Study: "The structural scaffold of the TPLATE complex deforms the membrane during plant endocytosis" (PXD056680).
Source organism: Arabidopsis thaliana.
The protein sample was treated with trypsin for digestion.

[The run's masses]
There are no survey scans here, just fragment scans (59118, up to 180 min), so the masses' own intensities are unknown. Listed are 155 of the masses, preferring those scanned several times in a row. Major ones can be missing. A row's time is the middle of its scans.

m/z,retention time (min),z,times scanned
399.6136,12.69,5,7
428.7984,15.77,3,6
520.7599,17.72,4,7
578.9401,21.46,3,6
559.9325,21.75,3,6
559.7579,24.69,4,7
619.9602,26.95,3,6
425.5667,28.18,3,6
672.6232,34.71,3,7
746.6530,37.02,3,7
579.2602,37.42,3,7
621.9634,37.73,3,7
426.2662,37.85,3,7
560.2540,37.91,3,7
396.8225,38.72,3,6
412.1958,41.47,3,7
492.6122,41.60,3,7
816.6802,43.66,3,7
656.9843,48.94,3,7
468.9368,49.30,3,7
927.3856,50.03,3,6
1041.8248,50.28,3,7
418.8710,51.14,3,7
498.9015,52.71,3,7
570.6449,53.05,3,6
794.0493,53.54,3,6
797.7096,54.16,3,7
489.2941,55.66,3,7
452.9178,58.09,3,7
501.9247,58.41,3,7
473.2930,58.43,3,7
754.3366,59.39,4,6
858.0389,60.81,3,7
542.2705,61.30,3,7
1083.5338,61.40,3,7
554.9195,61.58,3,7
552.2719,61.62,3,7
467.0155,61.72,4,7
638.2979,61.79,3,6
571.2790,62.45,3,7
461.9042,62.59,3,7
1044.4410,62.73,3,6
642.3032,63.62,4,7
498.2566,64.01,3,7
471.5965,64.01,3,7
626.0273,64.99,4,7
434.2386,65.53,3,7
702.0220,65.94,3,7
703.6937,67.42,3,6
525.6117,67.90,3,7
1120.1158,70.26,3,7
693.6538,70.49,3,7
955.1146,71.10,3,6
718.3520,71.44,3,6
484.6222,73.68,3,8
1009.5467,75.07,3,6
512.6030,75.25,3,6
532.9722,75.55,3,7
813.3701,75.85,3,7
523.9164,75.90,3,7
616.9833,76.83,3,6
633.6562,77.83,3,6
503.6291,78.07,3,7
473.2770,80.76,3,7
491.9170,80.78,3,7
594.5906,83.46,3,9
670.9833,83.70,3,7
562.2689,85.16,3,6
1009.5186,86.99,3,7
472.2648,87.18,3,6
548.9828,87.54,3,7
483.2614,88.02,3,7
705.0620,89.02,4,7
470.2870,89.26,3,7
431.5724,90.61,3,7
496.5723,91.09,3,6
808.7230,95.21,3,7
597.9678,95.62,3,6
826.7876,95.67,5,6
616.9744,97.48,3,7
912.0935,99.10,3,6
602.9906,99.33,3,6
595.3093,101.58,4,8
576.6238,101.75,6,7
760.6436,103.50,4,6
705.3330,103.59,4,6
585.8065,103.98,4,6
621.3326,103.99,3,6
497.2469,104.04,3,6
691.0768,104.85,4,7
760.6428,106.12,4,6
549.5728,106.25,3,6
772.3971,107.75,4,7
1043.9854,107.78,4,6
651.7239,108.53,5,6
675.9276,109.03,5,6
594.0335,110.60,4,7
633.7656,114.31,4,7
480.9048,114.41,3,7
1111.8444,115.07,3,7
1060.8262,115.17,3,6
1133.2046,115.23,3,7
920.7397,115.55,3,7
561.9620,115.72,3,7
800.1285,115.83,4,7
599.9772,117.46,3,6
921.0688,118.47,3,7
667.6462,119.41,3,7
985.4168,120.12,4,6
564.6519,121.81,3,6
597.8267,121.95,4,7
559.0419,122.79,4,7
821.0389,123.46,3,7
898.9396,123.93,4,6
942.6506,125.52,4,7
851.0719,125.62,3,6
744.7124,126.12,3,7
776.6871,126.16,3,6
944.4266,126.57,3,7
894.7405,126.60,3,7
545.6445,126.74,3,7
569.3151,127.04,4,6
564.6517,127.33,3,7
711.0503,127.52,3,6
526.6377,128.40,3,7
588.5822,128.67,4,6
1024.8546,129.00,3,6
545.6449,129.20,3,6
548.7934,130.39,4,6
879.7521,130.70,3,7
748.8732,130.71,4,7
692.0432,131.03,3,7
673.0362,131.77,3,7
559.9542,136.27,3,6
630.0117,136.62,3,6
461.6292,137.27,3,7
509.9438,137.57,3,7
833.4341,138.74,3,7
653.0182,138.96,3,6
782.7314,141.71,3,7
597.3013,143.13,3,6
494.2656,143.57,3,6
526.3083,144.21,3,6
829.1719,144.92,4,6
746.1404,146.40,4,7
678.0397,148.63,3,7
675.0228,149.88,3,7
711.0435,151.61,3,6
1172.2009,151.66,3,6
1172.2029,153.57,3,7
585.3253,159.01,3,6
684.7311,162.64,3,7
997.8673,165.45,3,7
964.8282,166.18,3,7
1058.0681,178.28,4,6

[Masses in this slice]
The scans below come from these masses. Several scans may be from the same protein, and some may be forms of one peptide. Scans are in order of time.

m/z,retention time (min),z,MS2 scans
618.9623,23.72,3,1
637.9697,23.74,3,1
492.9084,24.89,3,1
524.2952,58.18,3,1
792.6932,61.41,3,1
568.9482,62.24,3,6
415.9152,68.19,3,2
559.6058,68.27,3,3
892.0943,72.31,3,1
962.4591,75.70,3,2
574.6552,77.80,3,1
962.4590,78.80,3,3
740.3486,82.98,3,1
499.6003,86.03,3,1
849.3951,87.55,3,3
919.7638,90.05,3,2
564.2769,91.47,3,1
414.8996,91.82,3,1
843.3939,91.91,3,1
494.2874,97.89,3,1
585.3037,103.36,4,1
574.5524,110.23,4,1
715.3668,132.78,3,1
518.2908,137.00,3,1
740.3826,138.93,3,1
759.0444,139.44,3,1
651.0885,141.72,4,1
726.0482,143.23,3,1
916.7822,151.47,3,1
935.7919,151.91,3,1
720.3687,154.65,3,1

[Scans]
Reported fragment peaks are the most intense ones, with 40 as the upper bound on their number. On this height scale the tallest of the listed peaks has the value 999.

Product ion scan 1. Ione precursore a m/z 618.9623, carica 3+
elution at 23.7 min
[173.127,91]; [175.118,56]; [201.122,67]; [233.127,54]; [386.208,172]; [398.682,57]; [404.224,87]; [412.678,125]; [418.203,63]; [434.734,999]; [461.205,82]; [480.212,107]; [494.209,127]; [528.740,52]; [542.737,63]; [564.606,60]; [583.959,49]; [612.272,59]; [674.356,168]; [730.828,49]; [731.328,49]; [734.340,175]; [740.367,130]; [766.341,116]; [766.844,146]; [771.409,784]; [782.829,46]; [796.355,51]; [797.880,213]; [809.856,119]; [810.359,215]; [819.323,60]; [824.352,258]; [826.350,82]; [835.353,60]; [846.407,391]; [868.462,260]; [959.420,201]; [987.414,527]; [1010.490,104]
Assigned peaks:
175.118,y1
233.127,a2
386.208,y8++
404.224,y4
434.734,y9++
494.209,b9++
542.737,b10++
564.606,y17+++
674.356,y7
740.367,y15++
771.409,y8
797.880,y16++
819.323,b7
846.407,y17++
868.462,y9
959.420,a9
987.414,b9
Peptide: YPDDRDGPAPPGNVGATR [high]
From: Universal stress protein PHOS34 (PHOS34, Q8L4N1)

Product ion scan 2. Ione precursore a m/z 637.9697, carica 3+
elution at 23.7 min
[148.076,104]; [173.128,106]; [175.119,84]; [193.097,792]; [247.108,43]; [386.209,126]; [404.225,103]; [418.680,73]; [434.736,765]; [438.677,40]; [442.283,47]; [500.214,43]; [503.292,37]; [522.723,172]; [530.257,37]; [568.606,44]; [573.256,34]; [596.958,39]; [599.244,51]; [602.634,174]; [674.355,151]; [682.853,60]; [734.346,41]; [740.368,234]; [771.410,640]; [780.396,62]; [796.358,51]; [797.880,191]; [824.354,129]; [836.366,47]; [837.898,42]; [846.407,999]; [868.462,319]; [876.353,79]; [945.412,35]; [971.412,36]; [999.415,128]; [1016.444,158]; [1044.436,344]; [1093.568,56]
Against scan 1, this peptide measures about 57.02 Da heavier. The peaks in common include that scan's y7, y8, y8++, y9, y9++, y15++, y16++ and y17++. Moved by the same mass, divided by the ion's charge: that scan's b7 to 876.353, b9 to 1044.436, b9++ to 522.723.
Assigned peaks:
175.119,y1
193.097,a1
386.209,y8++
404.225,y4
434.736,y9++
438.677,b7++
503.292,y5
522.723,b9++
599.244,int(PDDRD)
674.355,y7
682.853,y14++
740.368,y15++
771.410,y8
797.880,y16++
837.898,y17-NH3++
846.407,y17++
868.462,y9
876.353,b7
1016.444,a9
1044.436,b9
1093.568,y12
Peptide: [Carbamidomethyl]-YPDDRDGPAPPGNVGATR [fairly high]
From: Universal stress protein PHOS34 (PHOS34, Q8L4N1)

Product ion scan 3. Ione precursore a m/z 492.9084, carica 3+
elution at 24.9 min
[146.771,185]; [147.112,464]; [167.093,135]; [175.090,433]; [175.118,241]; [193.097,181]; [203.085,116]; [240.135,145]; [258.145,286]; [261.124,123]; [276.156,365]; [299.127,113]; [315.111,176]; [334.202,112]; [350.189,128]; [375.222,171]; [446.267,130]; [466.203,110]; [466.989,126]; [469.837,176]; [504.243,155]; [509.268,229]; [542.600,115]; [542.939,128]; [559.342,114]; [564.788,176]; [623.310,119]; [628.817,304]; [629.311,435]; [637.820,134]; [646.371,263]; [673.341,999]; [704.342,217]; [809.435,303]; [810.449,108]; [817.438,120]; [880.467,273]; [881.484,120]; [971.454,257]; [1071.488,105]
Assigned peaks:
147.112,y1
175.090,a2
203.085,b2
258.145,y2-H2O
276.156,y2
299.127,b5++
375.222,y3
446.267,y4
466.203,int(AQEH)
509.268,y9++
559.342,y5
564.788,y10-H2O++
628.817,y11-H2O++
629.311,y11-NH3++
637.820,y11++
646.371,y6
673.341,y12++
809.435,y7
880.467,y8
Peptide: MAQEHAYSLAVEK [high]
From: NADH dehydrogenase [ubiquinone] iron-sulfur protein 2 (NAD7, P93306)

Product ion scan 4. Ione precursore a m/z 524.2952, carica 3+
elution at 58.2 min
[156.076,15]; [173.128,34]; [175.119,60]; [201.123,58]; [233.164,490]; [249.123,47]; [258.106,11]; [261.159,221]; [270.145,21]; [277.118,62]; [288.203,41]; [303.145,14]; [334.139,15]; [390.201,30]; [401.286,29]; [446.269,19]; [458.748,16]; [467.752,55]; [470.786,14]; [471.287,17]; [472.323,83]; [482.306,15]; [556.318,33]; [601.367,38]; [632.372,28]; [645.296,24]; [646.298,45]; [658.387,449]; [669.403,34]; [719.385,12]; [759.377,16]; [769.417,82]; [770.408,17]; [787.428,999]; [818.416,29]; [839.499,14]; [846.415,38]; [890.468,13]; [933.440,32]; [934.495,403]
Assigned peaks:
175.119,y1
233.164,int(IF-CO)
249.123,int(FE-CO)
258.106,int(GEA)
261.159,int(IF)
277.118,int(FE)
288.203,y2
334.139,int(FEG)
390.201,int(IFE)
401.286,y3
458.748,y8-H2O++
467.752,y8++
472.323,y4
601.367,y5
658.387,y6
769.417,y7-H2O
770.408,y7-NH3
787.428,y7
934.495,y8
Peptide: NPRRIFEGEALLR [fairly high]
From: Small ribosomal subunit protein uS4y (RPS9C, Q9FLF0)

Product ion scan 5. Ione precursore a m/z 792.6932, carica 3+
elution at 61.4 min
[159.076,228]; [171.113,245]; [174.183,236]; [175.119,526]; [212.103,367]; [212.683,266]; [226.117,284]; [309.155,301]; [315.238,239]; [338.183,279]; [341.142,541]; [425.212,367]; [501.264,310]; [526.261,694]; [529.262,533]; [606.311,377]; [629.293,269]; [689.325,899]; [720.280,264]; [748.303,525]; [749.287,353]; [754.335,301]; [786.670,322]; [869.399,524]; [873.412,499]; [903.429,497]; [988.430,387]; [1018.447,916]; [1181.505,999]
Assigned peaks:
171.113,b2
175.119,y1
212.103,int(PN)
338.183,y2
425.212,y3
501.264,a6
526.261,y4
529.262,b6
689.325,y5
720.280,int(PTQYDD)
754.335,y12++
869.399,b9
903.429,y7
1018.447,y8
1181.505,y9
Peptide: LGATADPNEPTQYDDVYTSYR [high]
From: SUPPRESSOR-OF-WHITE-APRICOT/SURP RNA-binding domain containing protein 1 (SWAP1, O49570)

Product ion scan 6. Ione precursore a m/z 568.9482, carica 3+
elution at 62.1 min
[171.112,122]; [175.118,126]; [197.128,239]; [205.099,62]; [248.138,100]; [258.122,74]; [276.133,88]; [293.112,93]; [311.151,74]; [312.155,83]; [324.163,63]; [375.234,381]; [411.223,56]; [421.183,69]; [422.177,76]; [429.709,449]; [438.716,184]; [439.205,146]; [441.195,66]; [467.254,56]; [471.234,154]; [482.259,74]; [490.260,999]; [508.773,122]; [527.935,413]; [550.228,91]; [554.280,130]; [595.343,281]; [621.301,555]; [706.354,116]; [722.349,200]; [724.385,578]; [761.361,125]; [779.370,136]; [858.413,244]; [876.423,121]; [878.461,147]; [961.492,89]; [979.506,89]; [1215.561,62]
Assigned peaks:
171.112,b2
175.118,y1
311.151,y5++
375.234,y3
429.709,y8-H2O++
438.716,y8++
490.260,y4
621.301,y5
722.349,y6
761.361,y7-H2O
779.370,y7
858.413,y8-H2O
876.423,y8
1215.561,b11
Peptide: AVLMDLE[Carbamidomethyl]PGTMDSLR [very low]; [Carbamidomethyl]-AVLMDLEPGTMDSLR [very low]; [Carbamidomethyl]-AVLMDLEPGTMDSIR [very low]; AVLMD[Carbamidomethyl]LEPGTMDSLR [very low]
From: Tubulin beta-9 chain (TUBB9, P29517) (or a close relative), if the peptide is right

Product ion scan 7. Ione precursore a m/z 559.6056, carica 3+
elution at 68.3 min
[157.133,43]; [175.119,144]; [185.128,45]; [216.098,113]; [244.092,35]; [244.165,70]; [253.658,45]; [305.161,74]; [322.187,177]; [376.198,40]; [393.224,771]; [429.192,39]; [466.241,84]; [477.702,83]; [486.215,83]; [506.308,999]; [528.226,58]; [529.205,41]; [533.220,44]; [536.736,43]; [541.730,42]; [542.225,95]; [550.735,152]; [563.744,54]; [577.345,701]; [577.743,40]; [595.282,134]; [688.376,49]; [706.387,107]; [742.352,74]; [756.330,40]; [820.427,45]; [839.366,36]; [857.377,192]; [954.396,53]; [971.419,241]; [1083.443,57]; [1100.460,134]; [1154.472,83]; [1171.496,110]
Assigned peaks:
157.133,int(AL-CO)
175.119,y1
185.128,int(AL)
216.098,b2
244.092,int(NE)
253.658,y4++
305.161,y2-NH3
322.187,y2
376.198,y3-NH3
393.224,y3
429.192,b7++
466.241,b4
477.702,b8-NH3++
486.215,b8++
506.308,y4
529.205,int(HEFD)
541.730,b9-H2O++
542.225,b9-NH3++
550.735,b9++
577.345,y5
577.743,b10-NH3++
595.282,b5
688.376,y6-H2O
706.387,y6
742.352,b6
820.427,y7
839.366,b7-H2O
857.377,b7
954.396,b8-NH3
971.419,b8
1083.443,b9-NH3
1100.460,b9
1154.472,b10-NH3
1171.496,b10
Peptide: TNLHEFDNEALAFR [high]
From: SUPPRESSOR-OF-WHITE-APRICOT/SURP RNA-binding domain containing protein 1 (SWAP1, O49570)

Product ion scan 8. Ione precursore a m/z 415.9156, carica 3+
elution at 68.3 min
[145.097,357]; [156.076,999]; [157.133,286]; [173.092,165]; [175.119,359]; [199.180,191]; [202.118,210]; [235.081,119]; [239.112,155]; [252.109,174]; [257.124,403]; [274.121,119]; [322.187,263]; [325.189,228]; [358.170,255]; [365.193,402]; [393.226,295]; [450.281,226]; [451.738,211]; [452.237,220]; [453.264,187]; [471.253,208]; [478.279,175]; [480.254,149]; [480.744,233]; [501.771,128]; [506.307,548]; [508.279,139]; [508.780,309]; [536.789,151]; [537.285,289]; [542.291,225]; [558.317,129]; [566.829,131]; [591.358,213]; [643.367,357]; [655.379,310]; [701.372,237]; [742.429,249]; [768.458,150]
Assigned peaks:
156.076,y1
199.180,a2
239.112,y2-H2O
257.124,y2
358.170,y3
365.193,int(LNH)
450.281,a4
453.264,y8++
471.253,y4
478.279,b4
501.771,y9-NH3++
542.291,y5
558.317,y10-NH3++
566.829,y10++
591.358,b5
655.379,y6
768.458,y7
Peptide: ILNHLLALTTH [high]
From: NADH dehydrogenase [ubiquinone] iron-sulfur protein 2 (NAD7, P93306)

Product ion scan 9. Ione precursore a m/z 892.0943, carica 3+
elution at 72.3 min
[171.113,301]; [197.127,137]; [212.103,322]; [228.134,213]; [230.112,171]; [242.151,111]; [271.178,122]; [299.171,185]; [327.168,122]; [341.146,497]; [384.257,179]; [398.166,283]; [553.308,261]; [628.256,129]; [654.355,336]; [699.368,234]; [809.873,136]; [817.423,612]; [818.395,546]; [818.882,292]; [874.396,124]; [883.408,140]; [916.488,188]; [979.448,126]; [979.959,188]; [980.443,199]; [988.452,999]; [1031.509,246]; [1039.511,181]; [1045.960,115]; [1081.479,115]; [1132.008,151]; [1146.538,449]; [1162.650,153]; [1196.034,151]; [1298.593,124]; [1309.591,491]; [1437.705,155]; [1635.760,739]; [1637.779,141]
Assigned peaks:
171.113,b2
212.103,int(PN)
228.134,int(GLG)
230.112,int(TQ)
242.151,int(LGA)
299.171,int(GLGA)
327.168,int(PTQ)
341.146,int(PNE)
398.166,int(ADPN)
553.308,y4
654.355,y5
699.368,b8
809.873,y13-NH3++
817.423,y6
818.395,y13++
874.396,y14-NH3++
916.488,y7
979.448,y16-H2O++
988.452,y16++
1031.509,y8
1039.511,b11
1045.960,y17++
1081.479,y18++
1132.008,y19++
1146.538,y9
1196.034,y21++
1309.591,y10
1635.760,y13
Peptide: LGLGATADPNEPTQYDDVYTSYRK [high]
From: SUPPRESSOR-OF-WHITE-APRICOT/SURP RNA-binding domain containing protein 1 (SWAP1, O49570)

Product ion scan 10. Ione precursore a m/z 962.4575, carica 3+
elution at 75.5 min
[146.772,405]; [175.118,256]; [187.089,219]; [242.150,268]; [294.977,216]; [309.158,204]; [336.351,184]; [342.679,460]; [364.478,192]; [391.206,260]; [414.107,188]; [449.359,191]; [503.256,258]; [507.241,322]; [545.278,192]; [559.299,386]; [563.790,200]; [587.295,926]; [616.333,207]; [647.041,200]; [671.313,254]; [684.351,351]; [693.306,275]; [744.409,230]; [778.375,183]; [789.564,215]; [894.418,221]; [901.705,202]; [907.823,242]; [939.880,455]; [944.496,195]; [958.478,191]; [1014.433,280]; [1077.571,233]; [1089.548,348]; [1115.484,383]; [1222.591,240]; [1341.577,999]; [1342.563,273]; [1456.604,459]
Assigned peaks:
242.150,int(LQ)
309.158,int(PPN)
342.679,b7++
391.206,b8++
507.241,y5
545.278,b11++
559.299,a6
587.295,b6
684.351,b7
693.306,y7
958.478,b10-NH3
1014.433,y10
1089.548,b11
1115.484,y11
1341.577,y13
1456.604,y14
Peptide: KGGAC[Carbamidomethyl]IPPPPNLQVDPETGTYADGSTDK [fairly high]
From: SUPPRESSOR-OF-WHITE-APRICOT/SURP RNA-binding domain containing protein 1 (SWAP1, O49570)

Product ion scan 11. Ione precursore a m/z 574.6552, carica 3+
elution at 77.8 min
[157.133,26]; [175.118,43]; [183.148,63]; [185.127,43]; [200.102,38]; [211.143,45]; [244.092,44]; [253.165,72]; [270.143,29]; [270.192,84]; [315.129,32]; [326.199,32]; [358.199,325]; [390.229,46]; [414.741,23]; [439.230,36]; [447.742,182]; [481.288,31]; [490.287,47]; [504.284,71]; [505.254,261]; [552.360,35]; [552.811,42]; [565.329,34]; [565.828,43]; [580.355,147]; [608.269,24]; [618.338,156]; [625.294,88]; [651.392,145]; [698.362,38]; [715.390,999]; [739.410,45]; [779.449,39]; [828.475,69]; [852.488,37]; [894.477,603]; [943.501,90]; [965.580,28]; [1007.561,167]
Assigned peaks:
175.118,y1
183.148,int(LP-CO)
200.102,int(AQ)
211.143,int(LP)
244.092,int(QD)
253.165,b2-NH3
270.192,b2
315.129,int(AQD)
326.199,b7++
358.199,y6++
390.229,b8++
414.741,y7++
439.230,b9-NH3++
447.742,b9++
481.288,b5
504.284,b10++
505.254,y4
552.360,a6
552.811,b11++
580.355,b6
618.338,y5
651.392,b7
698.362,y6-NH3
715.390,y6
779.449,b8
828.475,y7
894.477,b9
943.501,y8
1007.561,b10
Peptide: IRPGGVAQDLPLGLC[Carbamidomethyl]R [high]
From: NADH dehydrogenase [ubiquinone] iron-sulfur protein 2 (NAD7, P93306)

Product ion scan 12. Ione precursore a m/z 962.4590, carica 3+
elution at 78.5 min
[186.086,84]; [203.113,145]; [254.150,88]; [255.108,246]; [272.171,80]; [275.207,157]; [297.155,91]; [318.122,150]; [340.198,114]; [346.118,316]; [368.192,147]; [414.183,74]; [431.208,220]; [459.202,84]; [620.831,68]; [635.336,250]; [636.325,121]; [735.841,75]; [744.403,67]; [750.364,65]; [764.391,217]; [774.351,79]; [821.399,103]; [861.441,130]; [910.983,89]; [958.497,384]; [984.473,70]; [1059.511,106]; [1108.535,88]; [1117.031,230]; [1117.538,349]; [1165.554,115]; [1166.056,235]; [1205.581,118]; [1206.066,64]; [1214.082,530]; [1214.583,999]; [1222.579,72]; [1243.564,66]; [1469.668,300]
Assigned peaks:
186.086,b3
275.207,y2
318.122,a4
346.118,b4
431.208,a5
459.202,b5
635.336,y6
750.364,b8
821.399,y8
984.473,y9
1059.511,y20-H2O++
1108.535,y21-NH3++
1117.031,y21++
1117.538,y21++ iso1
1165.554,y22++
1166.056,y22++ iso1
1205.581,y23-NH3++
1214.082,y23++
1214.583,y23++ iso1
1243.564,y12
1469.668,y14
Peptide: GGAC[Carbamidomethyl]IPPPPNLQVDPETGTYADGSTDKK [fairly high]
From: SUPPRESSOR-OF-WHITE-APRICOT/SURP RNA-binding domain containing protein 1 (SWAP1, O49570)

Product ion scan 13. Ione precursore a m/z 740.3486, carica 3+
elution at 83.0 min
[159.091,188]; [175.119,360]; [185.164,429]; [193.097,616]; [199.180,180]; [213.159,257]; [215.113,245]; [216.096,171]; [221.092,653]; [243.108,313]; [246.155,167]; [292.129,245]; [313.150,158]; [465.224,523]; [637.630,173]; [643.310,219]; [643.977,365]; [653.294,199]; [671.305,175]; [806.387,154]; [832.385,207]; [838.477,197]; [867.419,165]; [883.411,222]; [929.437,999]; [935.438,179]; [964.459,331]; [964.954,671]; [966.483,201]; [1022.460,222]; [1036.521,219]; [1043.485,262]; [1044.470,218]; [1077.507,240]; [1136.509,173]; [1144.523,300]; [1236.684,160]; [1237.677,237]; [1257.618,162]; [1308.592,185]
Assigned peaks:
159.091,Imm-W
175.119,y1
193.097,a2
216.096,int(TN)
221.092,b2
292.129,b3
313.150,int(TNP)
465.224,y7++
643.310,y4-H2O
832.385,y6
929.437,y7
964.459,y18++
964.954,y18++ iso1
1043.485,y8
1144.523,y9
1257.618,y10
Peptide: GYAPGSAEASALTNPGNYHWR [fairly high]
From: Glutamate synthase 1 [NADH], chloroplastic (GLT1, Q9LV03)

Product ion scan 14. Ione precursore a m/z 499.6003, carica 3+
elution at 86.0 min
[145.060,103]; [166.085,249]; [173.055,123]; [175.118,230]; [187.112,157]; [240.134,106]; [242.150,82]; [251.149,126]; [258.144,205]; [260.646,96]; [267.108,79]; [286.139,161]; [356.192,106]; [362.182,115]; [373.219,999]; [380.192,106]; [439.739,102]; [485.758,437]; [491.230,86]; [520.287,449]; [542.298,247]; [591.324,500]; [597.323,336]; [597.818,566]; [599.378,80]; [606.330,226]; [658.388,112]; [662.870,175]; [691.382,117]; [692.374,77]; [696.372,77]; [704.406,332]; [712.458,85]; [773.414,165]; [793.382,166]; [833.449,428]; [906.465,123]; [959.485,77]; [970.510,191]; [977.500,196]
Assigned peaks:
145.060,a2
173.055,b2
175.118,y1
187.112,y3++
242.150,int(LQ)
251.149,int(LH)
258.144,a3
260.646,y4++
267.108,int(HE)
286.139,b3
356.192,y3-NH3
362.182,int(LHE-H2O)
373.219,y3
380.192,int(LHE)
485.758,y8++
520.287,y4
542.298,y9++
591.324,y5
597.323,y10-H2O++
597.818,y10-NH3++
606.330,y10++
662.870,y11++
691.382,y12++
704.406,y6
793.382,b7
833.449,y7
906.465,b8
959.485,b9-H2O
970.510,y8
977.500,b9
Peptide: DGLQLHELAFPTR [high]
From: Glutamate synthase 1 [NADH], chloroplastic (GLT1, Q9LV03)

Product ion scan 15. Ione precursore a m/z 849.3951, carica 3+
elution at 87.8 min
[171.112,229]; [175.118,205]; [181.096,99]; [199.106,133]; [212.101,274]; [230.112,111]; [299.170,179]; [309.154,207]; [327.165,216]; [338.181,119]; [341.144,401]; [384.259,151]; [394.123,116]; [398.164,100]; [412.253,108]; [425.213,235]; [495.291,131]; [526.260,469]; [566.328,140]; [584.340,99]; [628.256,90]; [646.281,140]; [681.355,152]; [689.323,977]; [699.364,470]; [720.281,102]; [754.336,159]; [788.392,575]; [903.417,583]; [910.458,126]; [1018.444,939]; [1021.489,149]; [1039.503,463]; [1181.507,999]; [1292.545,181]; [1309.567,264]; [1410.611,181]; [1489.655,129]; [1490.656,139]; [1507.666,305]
Compared with scan 9, this peptide measures about 128.10 Da lighter. Recurring here: that scan's b2, b8 and b11. Moved by the same mass: scan 9's y4 to 425.213 (y3 here), y5 to 526.260 (y4 here), y6 to 689.323 (y5 here), y7 to 788.392 (y6 here), y8 to 903.417 (y7 here).
Assigned peaks:
171.112,b2
175.118,y1
181.096,int(PT-H2O)
199.106,int(PT)
212.101,int(PN)
230.112,int(TQ)
299.170,int(GLGA)
309.154,int(PTQ-H2O)
327.165,int(PTQ)
338.181,y2
341.144,int(PNE)
384.259,a5
394.123,int(YDD)
398.164,int(ADPN)
412.253,b5
425.213,y3
495.291,b6-H2O
526.260,y4
566.328,b7-H2O
584.340,b7
646.281,y10-H2O++
681.355,b8-H2O
689.323,y5
699.364,b8
720.281,int(PTQYDD)
754.336,y12++
788.392,y6
903.417,y7
910.458,b10
1018.444,y8
1021.489,b11-H2O
1039.503,b11
1181.507,y9
1292.545,y10-NH3
1309.567,y10
1410.611,y11
1489.655,y12-H2O
1490.656,y12-H2O iso1
1507.666,y12
Peptide: LGLGATADPNEPTQYDDVYTSYR [high]
From: SUPPRESSOR-OF-WHITE-APRICOT/SURP RNA-binding domain containing protein 1 (SWAP1, O49570)

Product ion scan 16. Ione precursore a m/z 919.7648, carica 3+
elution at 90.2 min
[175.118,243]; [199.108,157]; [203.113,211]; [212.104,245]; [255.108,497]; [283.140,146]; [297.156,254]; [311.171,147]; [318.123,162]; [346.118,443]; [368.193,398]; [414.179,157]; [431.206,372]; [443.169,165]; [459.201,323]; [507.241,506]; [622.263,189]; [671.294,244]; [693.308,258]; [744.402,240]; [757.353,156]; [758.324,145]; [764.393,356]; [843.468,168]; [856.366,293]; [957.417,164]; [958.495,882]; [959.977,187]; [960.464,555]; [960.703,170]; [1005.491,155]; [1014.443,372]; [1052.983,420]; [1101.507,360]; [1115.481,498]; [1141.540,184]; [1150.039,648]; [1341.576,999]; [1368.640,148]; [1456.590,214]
Against scan 10, the neutral mass is about 128.08 Da lighter. Shared peaks include that scan's y5, y7, y10, y11, y13 and y14.
Assigned peaks:
212.104,int(PN)
318.123,a4
346.118,b4
431.206,a5
459.201,b5
507.241,y5
622.263,y6
671.294,y13++
693.308,y7
856.366,y8
957.417,y9
1014.443,y10
1052.983,y20++
1101.507,y21++
1115.481,y11
1141.540,y22-NH3++
1150.039,y22++
1341.576,y13
1456.590,y14
Peptide: GGAC[Carbamidomethyl]IPPPPNLQVDPETGTYADGSTDK [high]
From: SUPPRESSOR-OF-WHITE-APRICOT/SURP RNA-binding domain containing protein 1 (SWAP1, O49570)

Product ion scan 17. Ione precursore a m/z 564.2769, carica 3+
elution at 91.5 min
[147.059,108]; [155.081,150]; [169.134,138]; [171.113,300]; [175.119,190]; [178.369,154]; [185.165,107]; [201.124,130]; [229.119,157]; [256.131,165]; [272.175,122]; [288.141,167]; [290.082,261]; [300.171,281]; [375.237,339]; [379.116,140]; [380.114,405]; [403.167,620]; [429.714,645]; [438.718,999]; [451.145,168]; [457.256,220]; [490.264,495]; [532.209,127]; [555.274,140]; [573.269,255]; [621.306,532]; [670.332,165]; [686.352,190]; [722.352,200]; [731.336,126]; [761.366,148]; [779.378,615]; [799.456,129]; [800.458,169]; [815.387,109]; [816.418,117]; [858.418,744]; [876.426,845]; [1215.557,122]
Assigned peaks:
155.081,int(PG)
175.119,y1
201.124,int(SL)
229.119,int(DL)
256.131,int(PGT)
375.237,y3
429.714,y8-H2O++
438.718,y8++
490.264,y4
573.269,b5
621.306,y5
686.352,b6
722.352,y6
761.366,y7-H2O
779.378,y7
815.387,b7
858.418,y8-H2O
876.426,y8
1215.557,y11-H2O
Peptide: [Carbamyl]-AVLMDLEPGTMDSLR [very low]; [Carbamyl]-AVLMDLEPGTMDSIR [very low]
From: Tubulin beta-9 chain (TUBB9, P29517) (or a close relative), if the peptide is right

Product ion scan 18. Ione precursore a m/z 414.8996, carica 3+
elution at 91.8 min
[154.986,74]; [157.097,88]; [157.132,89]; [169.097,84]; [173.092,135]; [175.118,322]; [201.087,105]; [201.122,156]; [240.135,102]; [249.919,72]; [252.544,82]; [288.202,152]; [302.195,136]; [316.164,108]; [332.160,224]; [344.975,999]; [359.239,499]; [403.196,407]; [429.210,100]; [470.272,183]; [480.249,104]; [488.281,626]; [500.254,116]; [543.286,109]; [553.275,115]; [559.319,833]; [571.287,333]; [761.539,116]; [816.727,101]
Assigned peaks:
157.097,a2
169.097,int(AP)
173.092,int(AE-CO)
175.118,y1
201.087,int(AE)
240.135,int(APA)
288.202,y2
316.164,int(PFA)
332.160,b3
359.239,y3
403.196,b4
470.272,y4-H2O
488.281,y4
500.254,b5
553.275,b6-H2O
559.319,y5
571.287,b6
Peptide: SPFAPALAEALR [high]
From: SUPPRESSOR-OF-WHITE-APRICOT/SURP RNA-binding domain containing protein 1 (SWAP1, O49570)

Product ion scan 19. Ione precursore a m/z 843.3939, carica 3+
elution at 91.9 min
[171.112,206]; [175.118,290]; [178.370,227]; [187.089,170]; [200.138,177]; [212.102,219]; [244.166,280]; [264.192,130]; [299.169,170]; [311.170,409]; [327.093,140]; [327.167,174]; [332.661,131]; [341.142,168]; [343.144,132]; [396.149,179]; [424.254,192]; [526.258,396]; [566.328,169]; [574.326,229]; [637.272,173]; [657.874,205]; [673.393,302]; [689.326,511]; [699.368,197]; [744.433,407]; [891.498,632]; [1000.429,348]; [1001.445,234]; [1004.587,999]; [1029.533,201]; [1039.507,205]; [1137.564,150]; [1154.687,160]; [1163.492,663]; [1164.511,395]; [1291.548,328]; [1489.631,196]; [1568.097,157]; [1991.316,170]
Assigned peaks:
171.112,b2
175.118,y1
299.169,int(GLGA)
327.167,int(PTQ)
341.142,int(PNE)
526.258,y4
566.328,b7-H2O
637.272,y10-H2O++
689.326,y5
699.368,b8
1000.429,y8
1039.507,b11
1163.492,y9
1291.548,y10
1489.631,y12
Peptide: LGLGATADPNEPTQYD[Dehydrated]DVYTSYR [very low]; LGLGATADPNEPTQYDD[Dehydrated]VYTSYR [very low]
From: SUPPRESSOR-OF-WHITE-APRICOT/SURP RNA-binding domain containing protein 1 (SWAP1, O49570), if the peptide is right

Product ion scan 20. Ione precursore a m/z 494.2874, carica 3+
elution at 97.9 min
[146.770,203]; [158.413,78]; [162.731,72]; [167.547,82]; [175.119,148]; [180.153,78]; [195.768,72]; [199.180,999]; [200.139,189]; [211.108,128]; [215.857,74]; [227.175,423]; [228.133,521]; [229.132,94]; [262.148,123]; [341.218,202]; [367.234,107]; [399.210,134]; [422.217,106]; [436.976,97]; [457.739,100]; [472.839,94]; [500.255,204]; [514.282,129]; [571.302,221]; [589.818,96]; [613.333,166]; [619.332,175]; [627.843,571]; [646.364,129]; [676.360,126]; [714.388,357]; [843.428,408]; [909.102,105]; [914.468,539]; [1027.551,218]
Assigned peaks:
175.119,y1
199.180,a2
200.139,int(LN-CO)
227.175,b2
228.133,int(LN)
262.148,y2
341.218,int(ILN)
399.210,y3
422.217,y7++
457.739,y8++
500.255,y4
514.282,y9++
571.302,y10++
613.333,y5
619.332,y11-NH3++
627.843,y11++
714.388,y6
843.428,y7
914.468,y8
1027.551,y9
Peptide: IILNLAETLTHSR [high]
From: hypothetical protein (AT9943_LOCUS7649, A0A7G2EBP1)

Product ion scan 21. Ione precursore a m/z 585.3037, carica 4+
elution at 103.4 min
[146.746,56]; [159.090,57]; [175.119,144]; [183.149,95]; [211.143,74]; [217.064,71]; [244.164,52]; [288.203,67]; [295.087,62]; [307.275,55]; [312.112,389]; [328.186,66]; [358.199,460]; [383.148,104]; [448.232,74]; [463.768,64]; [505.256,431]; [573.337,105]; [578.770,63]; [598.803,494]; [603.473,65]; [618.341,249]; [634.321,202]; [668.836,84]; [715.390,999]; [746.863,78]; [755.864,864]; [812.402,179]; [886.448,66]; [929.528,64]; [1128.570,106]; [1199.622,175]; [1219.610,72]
Relative to scan 11, the neutral mass is about 616.24 Da heavier. The peaks in common include scan 11's y1, y4, y5, y6 and y6++. Shifted by that mass, divided by the ion's charge: scan 11's b7++ to 634.321 (b12++ here), b9++ to 755.864 (b14++ here), b10++ to 812.402 (b15++ here).
Assigned peaks:
175.119,y1
183.149,int(LP-CO)
211.143,int(LP)
312.112,b2
358.199,y6++
383.148,b3
448.232,y3
505.256,y4
598.803,b11++
618.341,y5
634.321,b12++
715.390,y6
746.863,b14-H2O++
755.864,b14++
812.402,b15++
Peptide: [Carbamyl]-MHASFIRPGGVAQDLPLGLC[Carbamidomethyl]R [medium]
From: NADH dehydrogenase [ubiquinone] iron-sulfur protein 2 (NAD7, P93306), if the peptide is right

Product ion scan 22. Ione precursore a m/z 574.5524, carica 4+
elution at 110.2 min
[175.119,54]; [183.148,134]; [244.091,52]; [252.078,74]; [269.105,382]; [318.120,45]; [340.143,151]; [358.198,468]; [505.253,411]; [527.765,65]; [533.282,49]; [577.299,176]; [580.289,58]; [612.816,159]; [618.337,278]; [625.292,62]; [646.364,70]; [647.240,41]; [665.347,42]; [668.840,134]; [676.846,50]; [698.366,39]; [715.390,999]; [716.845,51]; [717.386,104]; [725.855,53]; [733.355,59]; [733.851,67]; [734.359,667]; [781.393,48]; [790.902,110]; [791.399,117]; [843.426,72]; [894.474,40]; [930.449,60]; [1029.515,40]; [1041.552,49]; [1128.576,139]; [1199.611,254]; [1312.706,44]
Compared with scan 11, this peptide measures about 573.24 Da heavier. Shared peaks include scan 11's y1, y4, y5, y6 and y6++. Moved by the same mass, divided by the ion's charge: scan 11's b2 to 843.426 (b7 here), b7++ to 612.816 (b12++ here), b8++ to 676.846 (b13++ here), b9++ to 734.359 (b14++ here), b10++ to 790.902 (b15++ here).
Assigned peaks:
175.119,y1
244.091,int(QD)
269.105,b2
318.120,y2-NH3
340.143,b3
358.198,y6++
505.253,y4
527.765,b10++
577.299,b11++
612.816,b12++
618.337,y5
676.846,b13++
698.366,y6-NH3
715.390,y6
734.359,b14++
790.902,b15++
791.399,b15++ iso1
843.426,b7
Peptide: MHASFIRPGGVAQDLPLGLC[Carbamidomethyl]R [high]
From: NADH dehydrogenase [ubiquinone] iron-sulfur protein 2 (NAD7, P93306)

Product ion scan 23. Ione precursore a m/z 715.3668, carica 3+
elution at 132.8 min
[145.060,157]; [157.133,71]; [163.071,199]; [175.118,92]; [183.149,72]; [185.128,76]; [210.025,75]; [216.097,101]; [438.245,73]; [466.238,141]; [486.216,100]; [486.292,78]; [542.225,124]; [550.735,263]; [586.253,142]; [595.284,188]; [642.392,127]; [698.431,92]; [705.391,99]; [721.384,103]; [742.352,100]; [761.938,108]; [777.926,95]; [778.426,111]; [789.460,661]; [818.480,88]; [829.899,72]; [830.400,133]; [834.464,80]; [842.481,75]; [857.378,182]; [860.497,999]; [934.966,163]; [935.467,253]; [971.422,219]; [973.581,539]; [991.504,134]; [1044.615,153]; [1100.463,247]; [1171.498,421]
Compared with scan 7, this peptide measures about 467.28 Da heavier. Shared peaks include that scan's b5, b6, b7, b8, b8++, b9, b9++ and b10. Shifted by that mass: that scan's y1 to 642.392 (y6 here), y2 to 789.460 (y7 here), y3 to 860.497 (y8 here), y4 to 973.581 (y9 here), y5 to 1044.615 (y10 here).
Assigned peaks:
145.060,y2-H2O
157.133,int(AL-CO)
163.071,y2
185.128,int(AL)
216.097,b2
438.245,a4
466.238,b4
486.216,b8++
486.292,y5
542.225,b9-NH3++
550.735,b9++
586.253,b10++
595.284,b5
642.392,y6
742.352,b6
789.460,y7
829.899,b14++
830.400,b14++ iso1
842.481,y8-H2O
857.378,b7
860.497,y8
934.966,b16++
935.467,b16++ iso1
971.422,b8
973.581,y9
991.504,b17++
1044.615,y10
1100.463,b9
1171.498,b10
Peptide: TNLHEFDNEALAFRPILGS [high]
From: SUPPRESSOR-OF-WHITE-APRICOT/SURP RNA-binding domain containing protein 1 (SWAP1, O49570)

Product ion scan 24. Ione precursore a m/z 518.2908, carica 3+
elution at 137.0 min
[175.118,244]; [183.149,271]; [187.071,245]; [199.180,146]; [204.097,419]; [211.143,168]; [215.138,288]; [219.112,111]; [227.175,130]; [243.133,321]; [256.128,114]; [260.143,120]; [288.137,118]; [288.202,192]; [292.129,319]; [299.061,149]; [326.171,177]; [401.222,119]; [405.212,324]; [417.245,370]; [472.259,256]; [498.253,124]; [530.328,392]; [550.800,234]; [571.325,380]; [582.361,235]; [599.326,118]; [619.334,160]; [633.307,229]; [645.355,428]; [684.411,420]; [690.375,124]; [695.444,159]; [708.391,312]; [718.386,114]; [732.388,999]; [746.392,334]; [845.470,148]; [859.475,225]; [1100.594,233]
Assigned peaks:
175.118,y1
183.149,int(PI-CO)
199.180,int(II-CO)
211.143,int(PI)
215.138,a2
227.175,int(II)
243.133,b2
256.128,int(PSA)
417.245,y3
530.328,y4
550.800,y10++
645.355,y5
690.375,b7-H2O
708.391,b7
732.388,y6
845.470,y7
1100.594,y10
Peptide: IEPIPSALSDIIER [high]
From: F10B6.11 (Q9LQV9)

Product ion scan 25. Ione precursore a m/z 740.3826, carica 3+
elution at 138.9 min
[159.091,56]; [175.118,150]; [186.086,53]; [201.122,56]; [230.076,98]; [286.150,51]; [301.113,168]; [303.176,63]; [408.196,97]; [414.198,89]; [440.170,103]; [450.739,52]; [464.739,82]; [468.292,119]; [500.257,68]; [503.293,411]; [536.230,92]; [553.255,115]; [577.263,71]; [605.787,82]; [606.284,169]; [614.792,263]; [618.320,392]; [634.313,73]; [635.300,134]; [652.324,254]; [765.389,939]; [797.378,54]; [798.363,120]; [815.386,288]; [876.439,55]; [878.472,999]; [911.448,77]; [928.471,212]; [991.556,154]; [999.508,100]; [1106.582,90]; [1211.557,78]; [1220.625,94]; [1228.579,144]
Assigned peaks:
175.118,y1
186.086,int(AN)
201.122,int(SL)
230.076,int(ND)
286.150,y2-NH3
301.113,int(AND)
303.176,y2
408.196,b6++
414.198,int(LAND)
440.170,b3
464.739,b7++
500.257,b8++
503.293,y4
536.230,b4-NH3
553.255,b4
605.787,b10-H2O++
606.284,b10-NH3++
614.792,b10++
618.320,y5
634.313,b5-H2O
635.300,b5-NH3
652.324,b5
765.389,y6
797.378,b6-H2O
798.363,b6-NH3
815.386,b6
878.472,y7
911.448,b7-NH3
928.471,b7
991.556,y8
999.508,b8
1106.582,y9
1211.557,b10-NH3
1220.625,y10
1228.579,b10
Peptide: [Carbamyl]-QMHIVYLANDILFDSLQR [medium]
From: SUPPRESSOR-OF-WHITE-APRICOT/SURP RNA-binding domain containing protein 1 (SWAP1, O49570), if the peptide is right

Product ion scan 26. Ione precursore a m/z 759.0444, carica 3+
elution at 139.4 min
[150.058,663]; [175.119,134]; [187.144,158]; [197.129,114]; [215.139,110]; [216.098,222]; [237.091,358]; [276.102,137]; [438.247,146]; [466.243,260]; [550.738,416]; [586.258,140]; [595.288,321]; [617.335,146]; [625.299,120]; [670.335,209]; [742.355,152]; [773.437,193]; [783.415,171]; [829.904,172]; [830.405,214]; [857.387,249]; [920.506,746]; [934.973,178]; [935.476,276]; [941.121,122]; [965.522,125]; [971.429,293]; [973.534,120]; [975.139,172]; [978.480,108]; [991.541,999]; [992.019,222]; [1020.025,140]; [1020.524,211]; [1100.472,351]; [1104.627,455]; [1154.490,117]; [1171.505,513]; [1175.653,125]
Against scan 23, the neutral mass is about 131.03 Da heavier. Shared peaks include scan 23's b7, b8, b9, b9++, b10, b10++, b14++ and b16++. Shifted by that mass: scan 23's y5 to 617.335 (y6 here), y6 to 773.437 (y7 here), y7 to 920.506 (y8 here), y8 to 991.541 (y9 here), y9 to 1104.627 (y10 here).
Assigned peaks:
150.058,y1
216.098,b2
237.091,y2
276.102,y3-H2O
438.247,a4
466.243,b4
550.738,b9++
586.258,b10++
595.288,b5
617.335,y6
742.355,b6
773.437,y7
829.904,b14++
830.405,b14++ iso1
857.387,b7
920.506,y8
934.973,b16++
935.476,b16++ iso1
971.429,b8
973.534,y9-H2O
991.541,y9
1020.025,b18++
1020.524,b18++ iso1
1100.472,b9
1104.627,y10
1154.490,b10-NH3
1171.505,b10
Peptide: TNLHEFDNEALAFRPILGSM [high]
From: SUPPRESSOR-OF-WHITE-APRICOT/SURP RNA-binding domain containing protein 1 (SWAP1, O49570)

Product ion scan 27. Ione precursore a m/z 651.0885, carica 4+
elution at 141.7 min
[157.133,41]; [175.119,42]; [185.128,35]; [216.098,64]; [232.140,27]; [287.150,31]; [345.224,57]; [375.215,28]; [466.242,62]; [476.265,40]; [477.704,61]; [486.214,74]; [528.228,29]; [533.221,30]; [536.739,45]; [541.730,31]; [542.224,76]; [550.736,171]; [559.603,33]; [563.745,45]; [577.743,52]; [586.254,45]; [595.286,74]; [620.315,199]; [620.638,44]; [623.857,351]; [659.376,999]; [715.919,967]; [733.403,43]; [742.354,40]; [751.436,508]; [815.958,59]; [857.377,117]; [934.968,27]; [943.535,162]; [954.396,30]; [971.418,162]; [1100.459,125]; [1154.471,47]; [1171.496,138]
Compared with scan 26, the neutral mass is about 326.21 Da heavier. Recurring here: that scan's b6, b7, b8, b9, b9++, b10, b10++ and b16++. Shifted by that mass: that scan's y1 to 476.265 (y4 here), y6 to 943.535 (y9 here).
Assigned peaks:
157.133,int(AL-CO)
175.119,y1
185.128,int(AL)
216.098,b2
232.140,y2
345.224,y3
375.215,int(AFR)
466.242,b4
476.265,y4
477.704,b8-NH3++
486.214,b8++
541.730,b9-H2O++
542.224,b9-NH3++
550.736,b9++
577.743,b10-NH3++
586.254,b10++
595.286,b5
620.315,y6
623.857,y11++
659.376,y12++
715.919,y13++
733.403,y7
742.354,b6
751.436,y14++
815.958,y15++
857.377,b7
934.968,b16++
943.535,y9
954.396,b8-NH3
971.418,b8
1100.459,b9
1154.471,b10-NH3
1171.496,b10
Peptide: TNLHEFDNEALAFRPILGSMLGR [high]
From: SUPPRESSOR-OF-WHITE-APRICOT/SURP RNA-binding domain containing protein 1 (SWAP1, O49570)

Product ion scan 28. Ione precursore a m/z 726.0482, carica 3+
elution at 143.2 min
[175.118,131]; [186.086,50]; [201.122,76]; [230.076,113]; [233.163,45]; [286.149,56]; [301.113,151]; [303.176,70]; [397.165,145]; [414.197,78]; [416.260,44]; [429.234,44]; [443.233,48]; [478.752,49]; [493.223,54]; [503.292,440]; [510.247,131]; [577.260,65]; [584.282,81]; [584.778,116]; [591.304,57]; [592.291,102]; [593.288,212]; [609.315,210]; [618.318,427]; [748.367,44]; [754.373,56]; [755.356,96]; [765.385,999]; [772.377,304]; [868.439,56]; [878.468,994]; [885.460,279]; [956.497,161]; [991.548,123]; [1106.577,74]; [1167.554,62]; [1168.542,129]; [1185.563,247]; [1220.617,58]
Assigned peaks:
175.118,y1
186.086,int(AN)
201.122,int(SL)
230.076,int(ND)
286.149,y2-NH3
301.113,int(AND)
303.176,y2
397.165,b3
414.197,int(LAND)
416.260,y3
443.233,b7++
478.752,b8++
493.223,b4-NH3
503.292,y4
510.247,b4
584.282,b10-H2O++
584.778,b10-NH3++
591.304,b5-H2O
592.291,b5-NH3
593.288,b10++
609.315,b5
618.318,y5
754.373,b6-H2O
755.356,b6-NH3
765.385,y6
772.377,b6
868.439,b7-NH3
878.468,y7
885.460,b7
956.497,b8
991.548,y8
1106.577,y9
1167.554,b10-H2O
1168.542,b10-NH3
1185.563,b10
1220.617,y10
Peptide: QMHIVYLANDILFDSLQR [high]
From: SUPPRESSOR-OF-WHITE-APRICOT/SURP RNA-binding domain containing protein 1 (SWAP1, O49570)

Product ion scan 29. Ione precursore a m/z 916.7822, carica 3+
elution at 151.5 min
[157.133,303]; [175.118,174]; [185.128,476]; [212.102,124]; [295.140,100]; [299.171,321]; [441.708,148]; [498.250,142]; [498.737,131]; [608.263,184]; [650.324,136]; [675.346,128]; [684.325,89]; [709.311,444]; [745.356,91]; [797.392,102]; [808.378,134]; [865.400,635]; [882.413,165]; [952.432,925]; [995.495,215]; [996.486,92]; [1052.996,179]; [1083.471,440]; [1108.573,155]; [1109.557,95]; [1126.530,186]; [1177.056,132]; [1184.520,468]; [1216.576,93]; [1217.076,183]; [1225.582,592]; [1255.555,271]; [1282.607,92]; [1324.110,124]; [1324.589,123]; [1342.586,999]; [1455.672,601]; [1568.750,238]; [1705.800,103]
Assigned peaks:
157.133,a2
175.118,y1
185.128,b2
212.102,int(NP)
299.171,b3
608.263,y4
709.311,y5
808.378,y6
865.400,y7
952.432,y8
1052.996,y19++
1083.471,y9
1126.530,y20++
1177.056,y21++
1184.520,y10
1216.576,y22-H2O++
1217.076,y22-NH3++
1225.582,y22++
1255.555,y11
1282.607,y23++
1324.589,y12-H2O
1342.586,y12
1455.672,y13
1568.750,y14
1705.800,y15
Peptide: LANPTFGDLNHLISATMSGVTC[Carbamidomethyl]C[Carbamidomethyl]LR [high]
From: Tubulin beta-9 chain (TUBB9, P29517) (or a close relative)

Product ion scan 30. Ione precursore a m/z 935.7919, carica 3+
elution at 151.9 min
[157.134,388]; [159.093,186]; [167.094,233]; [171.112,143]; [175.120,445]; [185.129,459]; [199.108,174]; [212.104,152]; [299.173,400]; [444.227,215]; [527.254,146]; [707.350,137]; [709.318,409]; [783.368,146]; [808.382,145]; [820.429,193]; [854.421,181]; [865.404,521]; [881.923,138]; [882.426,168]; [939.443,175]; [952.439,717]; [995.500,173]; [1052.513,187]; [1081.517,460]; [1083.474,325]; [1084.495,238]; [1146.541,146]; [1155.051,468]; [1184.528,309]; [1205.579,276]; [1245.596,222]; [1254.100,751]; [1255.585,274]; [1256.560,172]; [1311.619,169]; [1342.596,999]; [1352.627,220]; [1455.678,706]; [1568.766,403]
Relative to scan 29, the neutral mass is about 57.03 Da heavier. Shared peaks include scan 29's y6, y7, y8, y9, y10, y12, y13 and y14. Moved by the same mass, divided by the ion's charge: that scan's y19++ to 1081.517, y20++ to 1155.051, y21++ to 1205.579, y22++ to 1254.100.
Assigned peaks:
157.134,a2
171.112,int(PT-CO)
175.120,y1
185.129,b2
199.108,int(PT)
212.104,int(NP)
299.173,b3
709.318,y5
808.382,y6
865.404,y7
881.923,y15++
882.426,y15++ iso1
952.439,y8
995.500,y17++
1081.517,y19++
1083.474,y9
1146.541,y20-NH3++
1155.051,y20++
1184.528,y10
1205.579,y21++
1245.596,y22-NH3++
1254.100,y22++
1342.596,y12
1455.678,y13
1568.766,y14
Peptide: LANPTFGDLNH[Carbamidomethyl]LISATMSGVTC[Carbamidomethyl]C[Carbamidomethyl]LR [fairly high]
From: Tubulin beta-9 chain (TUBB9, P29517) (or a close relative)

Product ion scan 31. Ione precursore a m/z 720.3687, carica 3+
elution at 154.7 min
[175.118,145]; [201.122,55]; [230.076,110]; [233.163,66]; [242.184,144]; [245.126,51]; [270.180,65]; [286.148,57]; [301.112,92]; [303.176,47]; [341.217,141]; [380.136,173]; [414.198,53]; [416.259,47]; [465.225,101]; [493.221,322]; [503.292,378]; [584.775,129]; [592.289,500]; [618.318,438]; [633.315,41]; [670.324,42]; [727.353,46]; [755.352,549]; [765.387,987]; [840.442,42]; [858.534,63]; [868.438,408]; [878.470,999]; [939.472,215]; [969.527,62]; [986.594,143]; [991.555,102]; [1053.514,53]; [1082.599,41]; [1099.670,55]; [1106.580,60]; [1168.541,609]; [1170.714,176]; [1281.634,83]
Compared with scan 28, the neutral mass is about 17.04 Da lighter. Recurring here: scan 28's y2, y3, y4, y5, y6, y7, y8 and y9. Shifted by that mass: scan 28's b3 to 380.136, b4 to 493.221, b5 to 592.289, b6 to 755.352, b7 to 868.438.
Assigned peaks:
175.118,y1
201.122,int(SL)
230.076,int(ND)
286.148,y2-NH3
301.112,int(AND)
303.176,y2
380.136,b3
414.198,int(LAND)
416.259,y3
465.225,a4
493.221,b4
503.292,y4
584.775,b10++
592.289,b5
618.318,y5
727.353,a6
755.352,b6
765.387,y6
840.442,a7
868.438,b7
878.470,y7
939.472,b8
991.555,y8
1053.514,b9
1106.580,y9
1168.541,b10
1281.634,b11
Peptide: [Gln->pyro-Glu]-QMHIVYLANDILFDSLQR [high]
From: SUPPRESSOR-OF-WHITE-APRICOT/SURP RNA-binding domain containing protein 1 (SWAP1, O49570)

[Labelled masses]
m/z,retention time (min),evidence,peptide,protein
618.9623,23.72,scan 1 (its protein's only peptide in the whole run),YPDDRDGPAPPGNVGATR,PHOS34 (rests on one peptide)
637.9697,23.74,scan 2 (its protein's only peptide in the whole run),[Carbamidomethyl]-YPDDRDGPAPPGNVGATR,PHOS34 (rests on one peptide)
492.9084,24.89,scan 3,MAQEHAYSLAVEK,NAD7
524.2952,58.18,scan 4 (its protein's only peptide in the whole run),NPRRIFEGEALLR,RPS9C (rests on one peptide)
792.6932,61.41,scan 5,LGATADPNEPTQYDDVYTSYR,SWAP1
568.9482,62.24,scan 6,AVLMDLE[Carbamidomethyl]PGTMDSLR (only a guess),"TUBB9 (or a close relative), if the peptide is right"
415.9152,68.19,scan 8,ILNHLLALTTH,NAD7
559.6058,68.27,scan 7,TNLHEFDNEALAFR,SWAP1
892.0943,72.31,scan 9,LGLGATADPNEPTQYDDVYTSYRK,SWAP1
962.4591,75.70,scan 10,KGGAC[Carbamidomethyl]IPPPPNLQVDPETGTYADGSTDK,SWAP1
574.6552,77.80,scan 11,IRPGGVAQDLPLGLC[Carbamidomethyl]R,NAD7
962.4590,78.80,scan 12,GGAC[Carbamidomethyl]IPPPPNLQVDPETGTYADGSTDKK,SWAP1
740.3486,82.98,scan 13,GYAPGSAEASALTNPGNYHWR,GLT1
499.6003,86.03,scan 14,DGLQLHELAFPTR,GLT1
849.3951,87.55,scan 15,LGLGATADPNEPTQYDDVYTSYR,SWAP1
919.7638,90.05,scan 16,GGAC[Carbamidomethyl]IPPPPNLQVDPETGTYADGSTDK,SWAP1
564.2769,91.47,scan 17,[Carbamyl]-AVLMDLEPGTMDSLR (only a guess),"TUBB9 (or a close relative), if the peptide is right"
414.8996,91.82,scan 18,SPFAPALAEALR,SWAP1
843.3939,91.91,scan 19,LGLGATADPNEPTQYD[Dehydrated]DVYTSYR (only a guess),"SWAP1, if the peptide is right"
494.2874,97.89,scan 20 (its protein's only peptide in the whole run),IILNLAETLTHSR,hypothetical protein (A0A7G2EBP1) (rests on one peptide)
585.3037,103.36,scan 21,[Carbamyl]-MHASFIRPGGVAQDLPLGLC[Carbamidomethyl]R (uncertain),"NAD7, if the peptide is right"
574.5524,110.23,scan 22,MHASFIRPGGVAQDLPLGLC[Carbamidomethyl]R,NAD7
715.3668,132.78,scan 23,TNLHEFDNEALAFRPILGS,SWAP1
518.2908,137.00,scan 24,IEPIPSALSDIIER,F10B6.11 (Q9LQV9)
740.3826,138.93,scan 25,[Carbamyl]-QMHIVYLANDILFDSLQR (uncertain),"SWAP1, if the peptide is right"
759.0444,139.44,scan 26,TNLHEFDNEALAFRPILGSM,SWAP1
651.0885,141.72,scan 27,TNLHEFDNEALAFRPILGSMLGR,SWAP1
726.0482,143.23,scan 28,QMHIVYLANDILFDSLQR,SWAP1
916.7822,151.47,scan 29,LANPTFGDLNHLISATMSGVTC[Carbamidomethyl]C[Carbamidomethyl]LR,TUBB9 (or a close relative)
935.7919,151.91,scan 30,LANPTFGDLNH[Carbamidomethyl]LISATMSGVTC[Carbamidomethyl]C[Carbamidomethyl]LR,TUBB9 (or a close relative)
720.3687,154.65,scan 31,[Gln->pyro-Glu]-QMHIVYLANDILFDSLQR,SWAP1

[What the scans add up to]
- Scans 3, 8, 11 and 22: 4 peptides of NADH dehydrogenase [ubiquinone] iron-sulfur protein 2 (NAD7, P93306). These scans cover residues 76-88, 111-121 and 153-173 of its 394 residues. Scan 21 may belong here too.
- Scans 5, 7, 9, 10, 12, 15, 16, 18, 23, 26, 27, 28 and 31: 12 peptides of SUPPRESSOR-OF-WHITE-APRICOT/SURP RNA-binding domain containing protein 1 (SWAP1, O49570). These scans cover residues 300-311, 323-340, 342-364, 576-604 and 610-633 of its 650 residues. Scans 19 and 25 may belong here too.
- Scans 13 and 14: 2 peptides of Glutamate synthase 1 [NADH], chloroplastic (GLT1, Q9LV03). These scans cover residues 908-941 of its 2208 residues.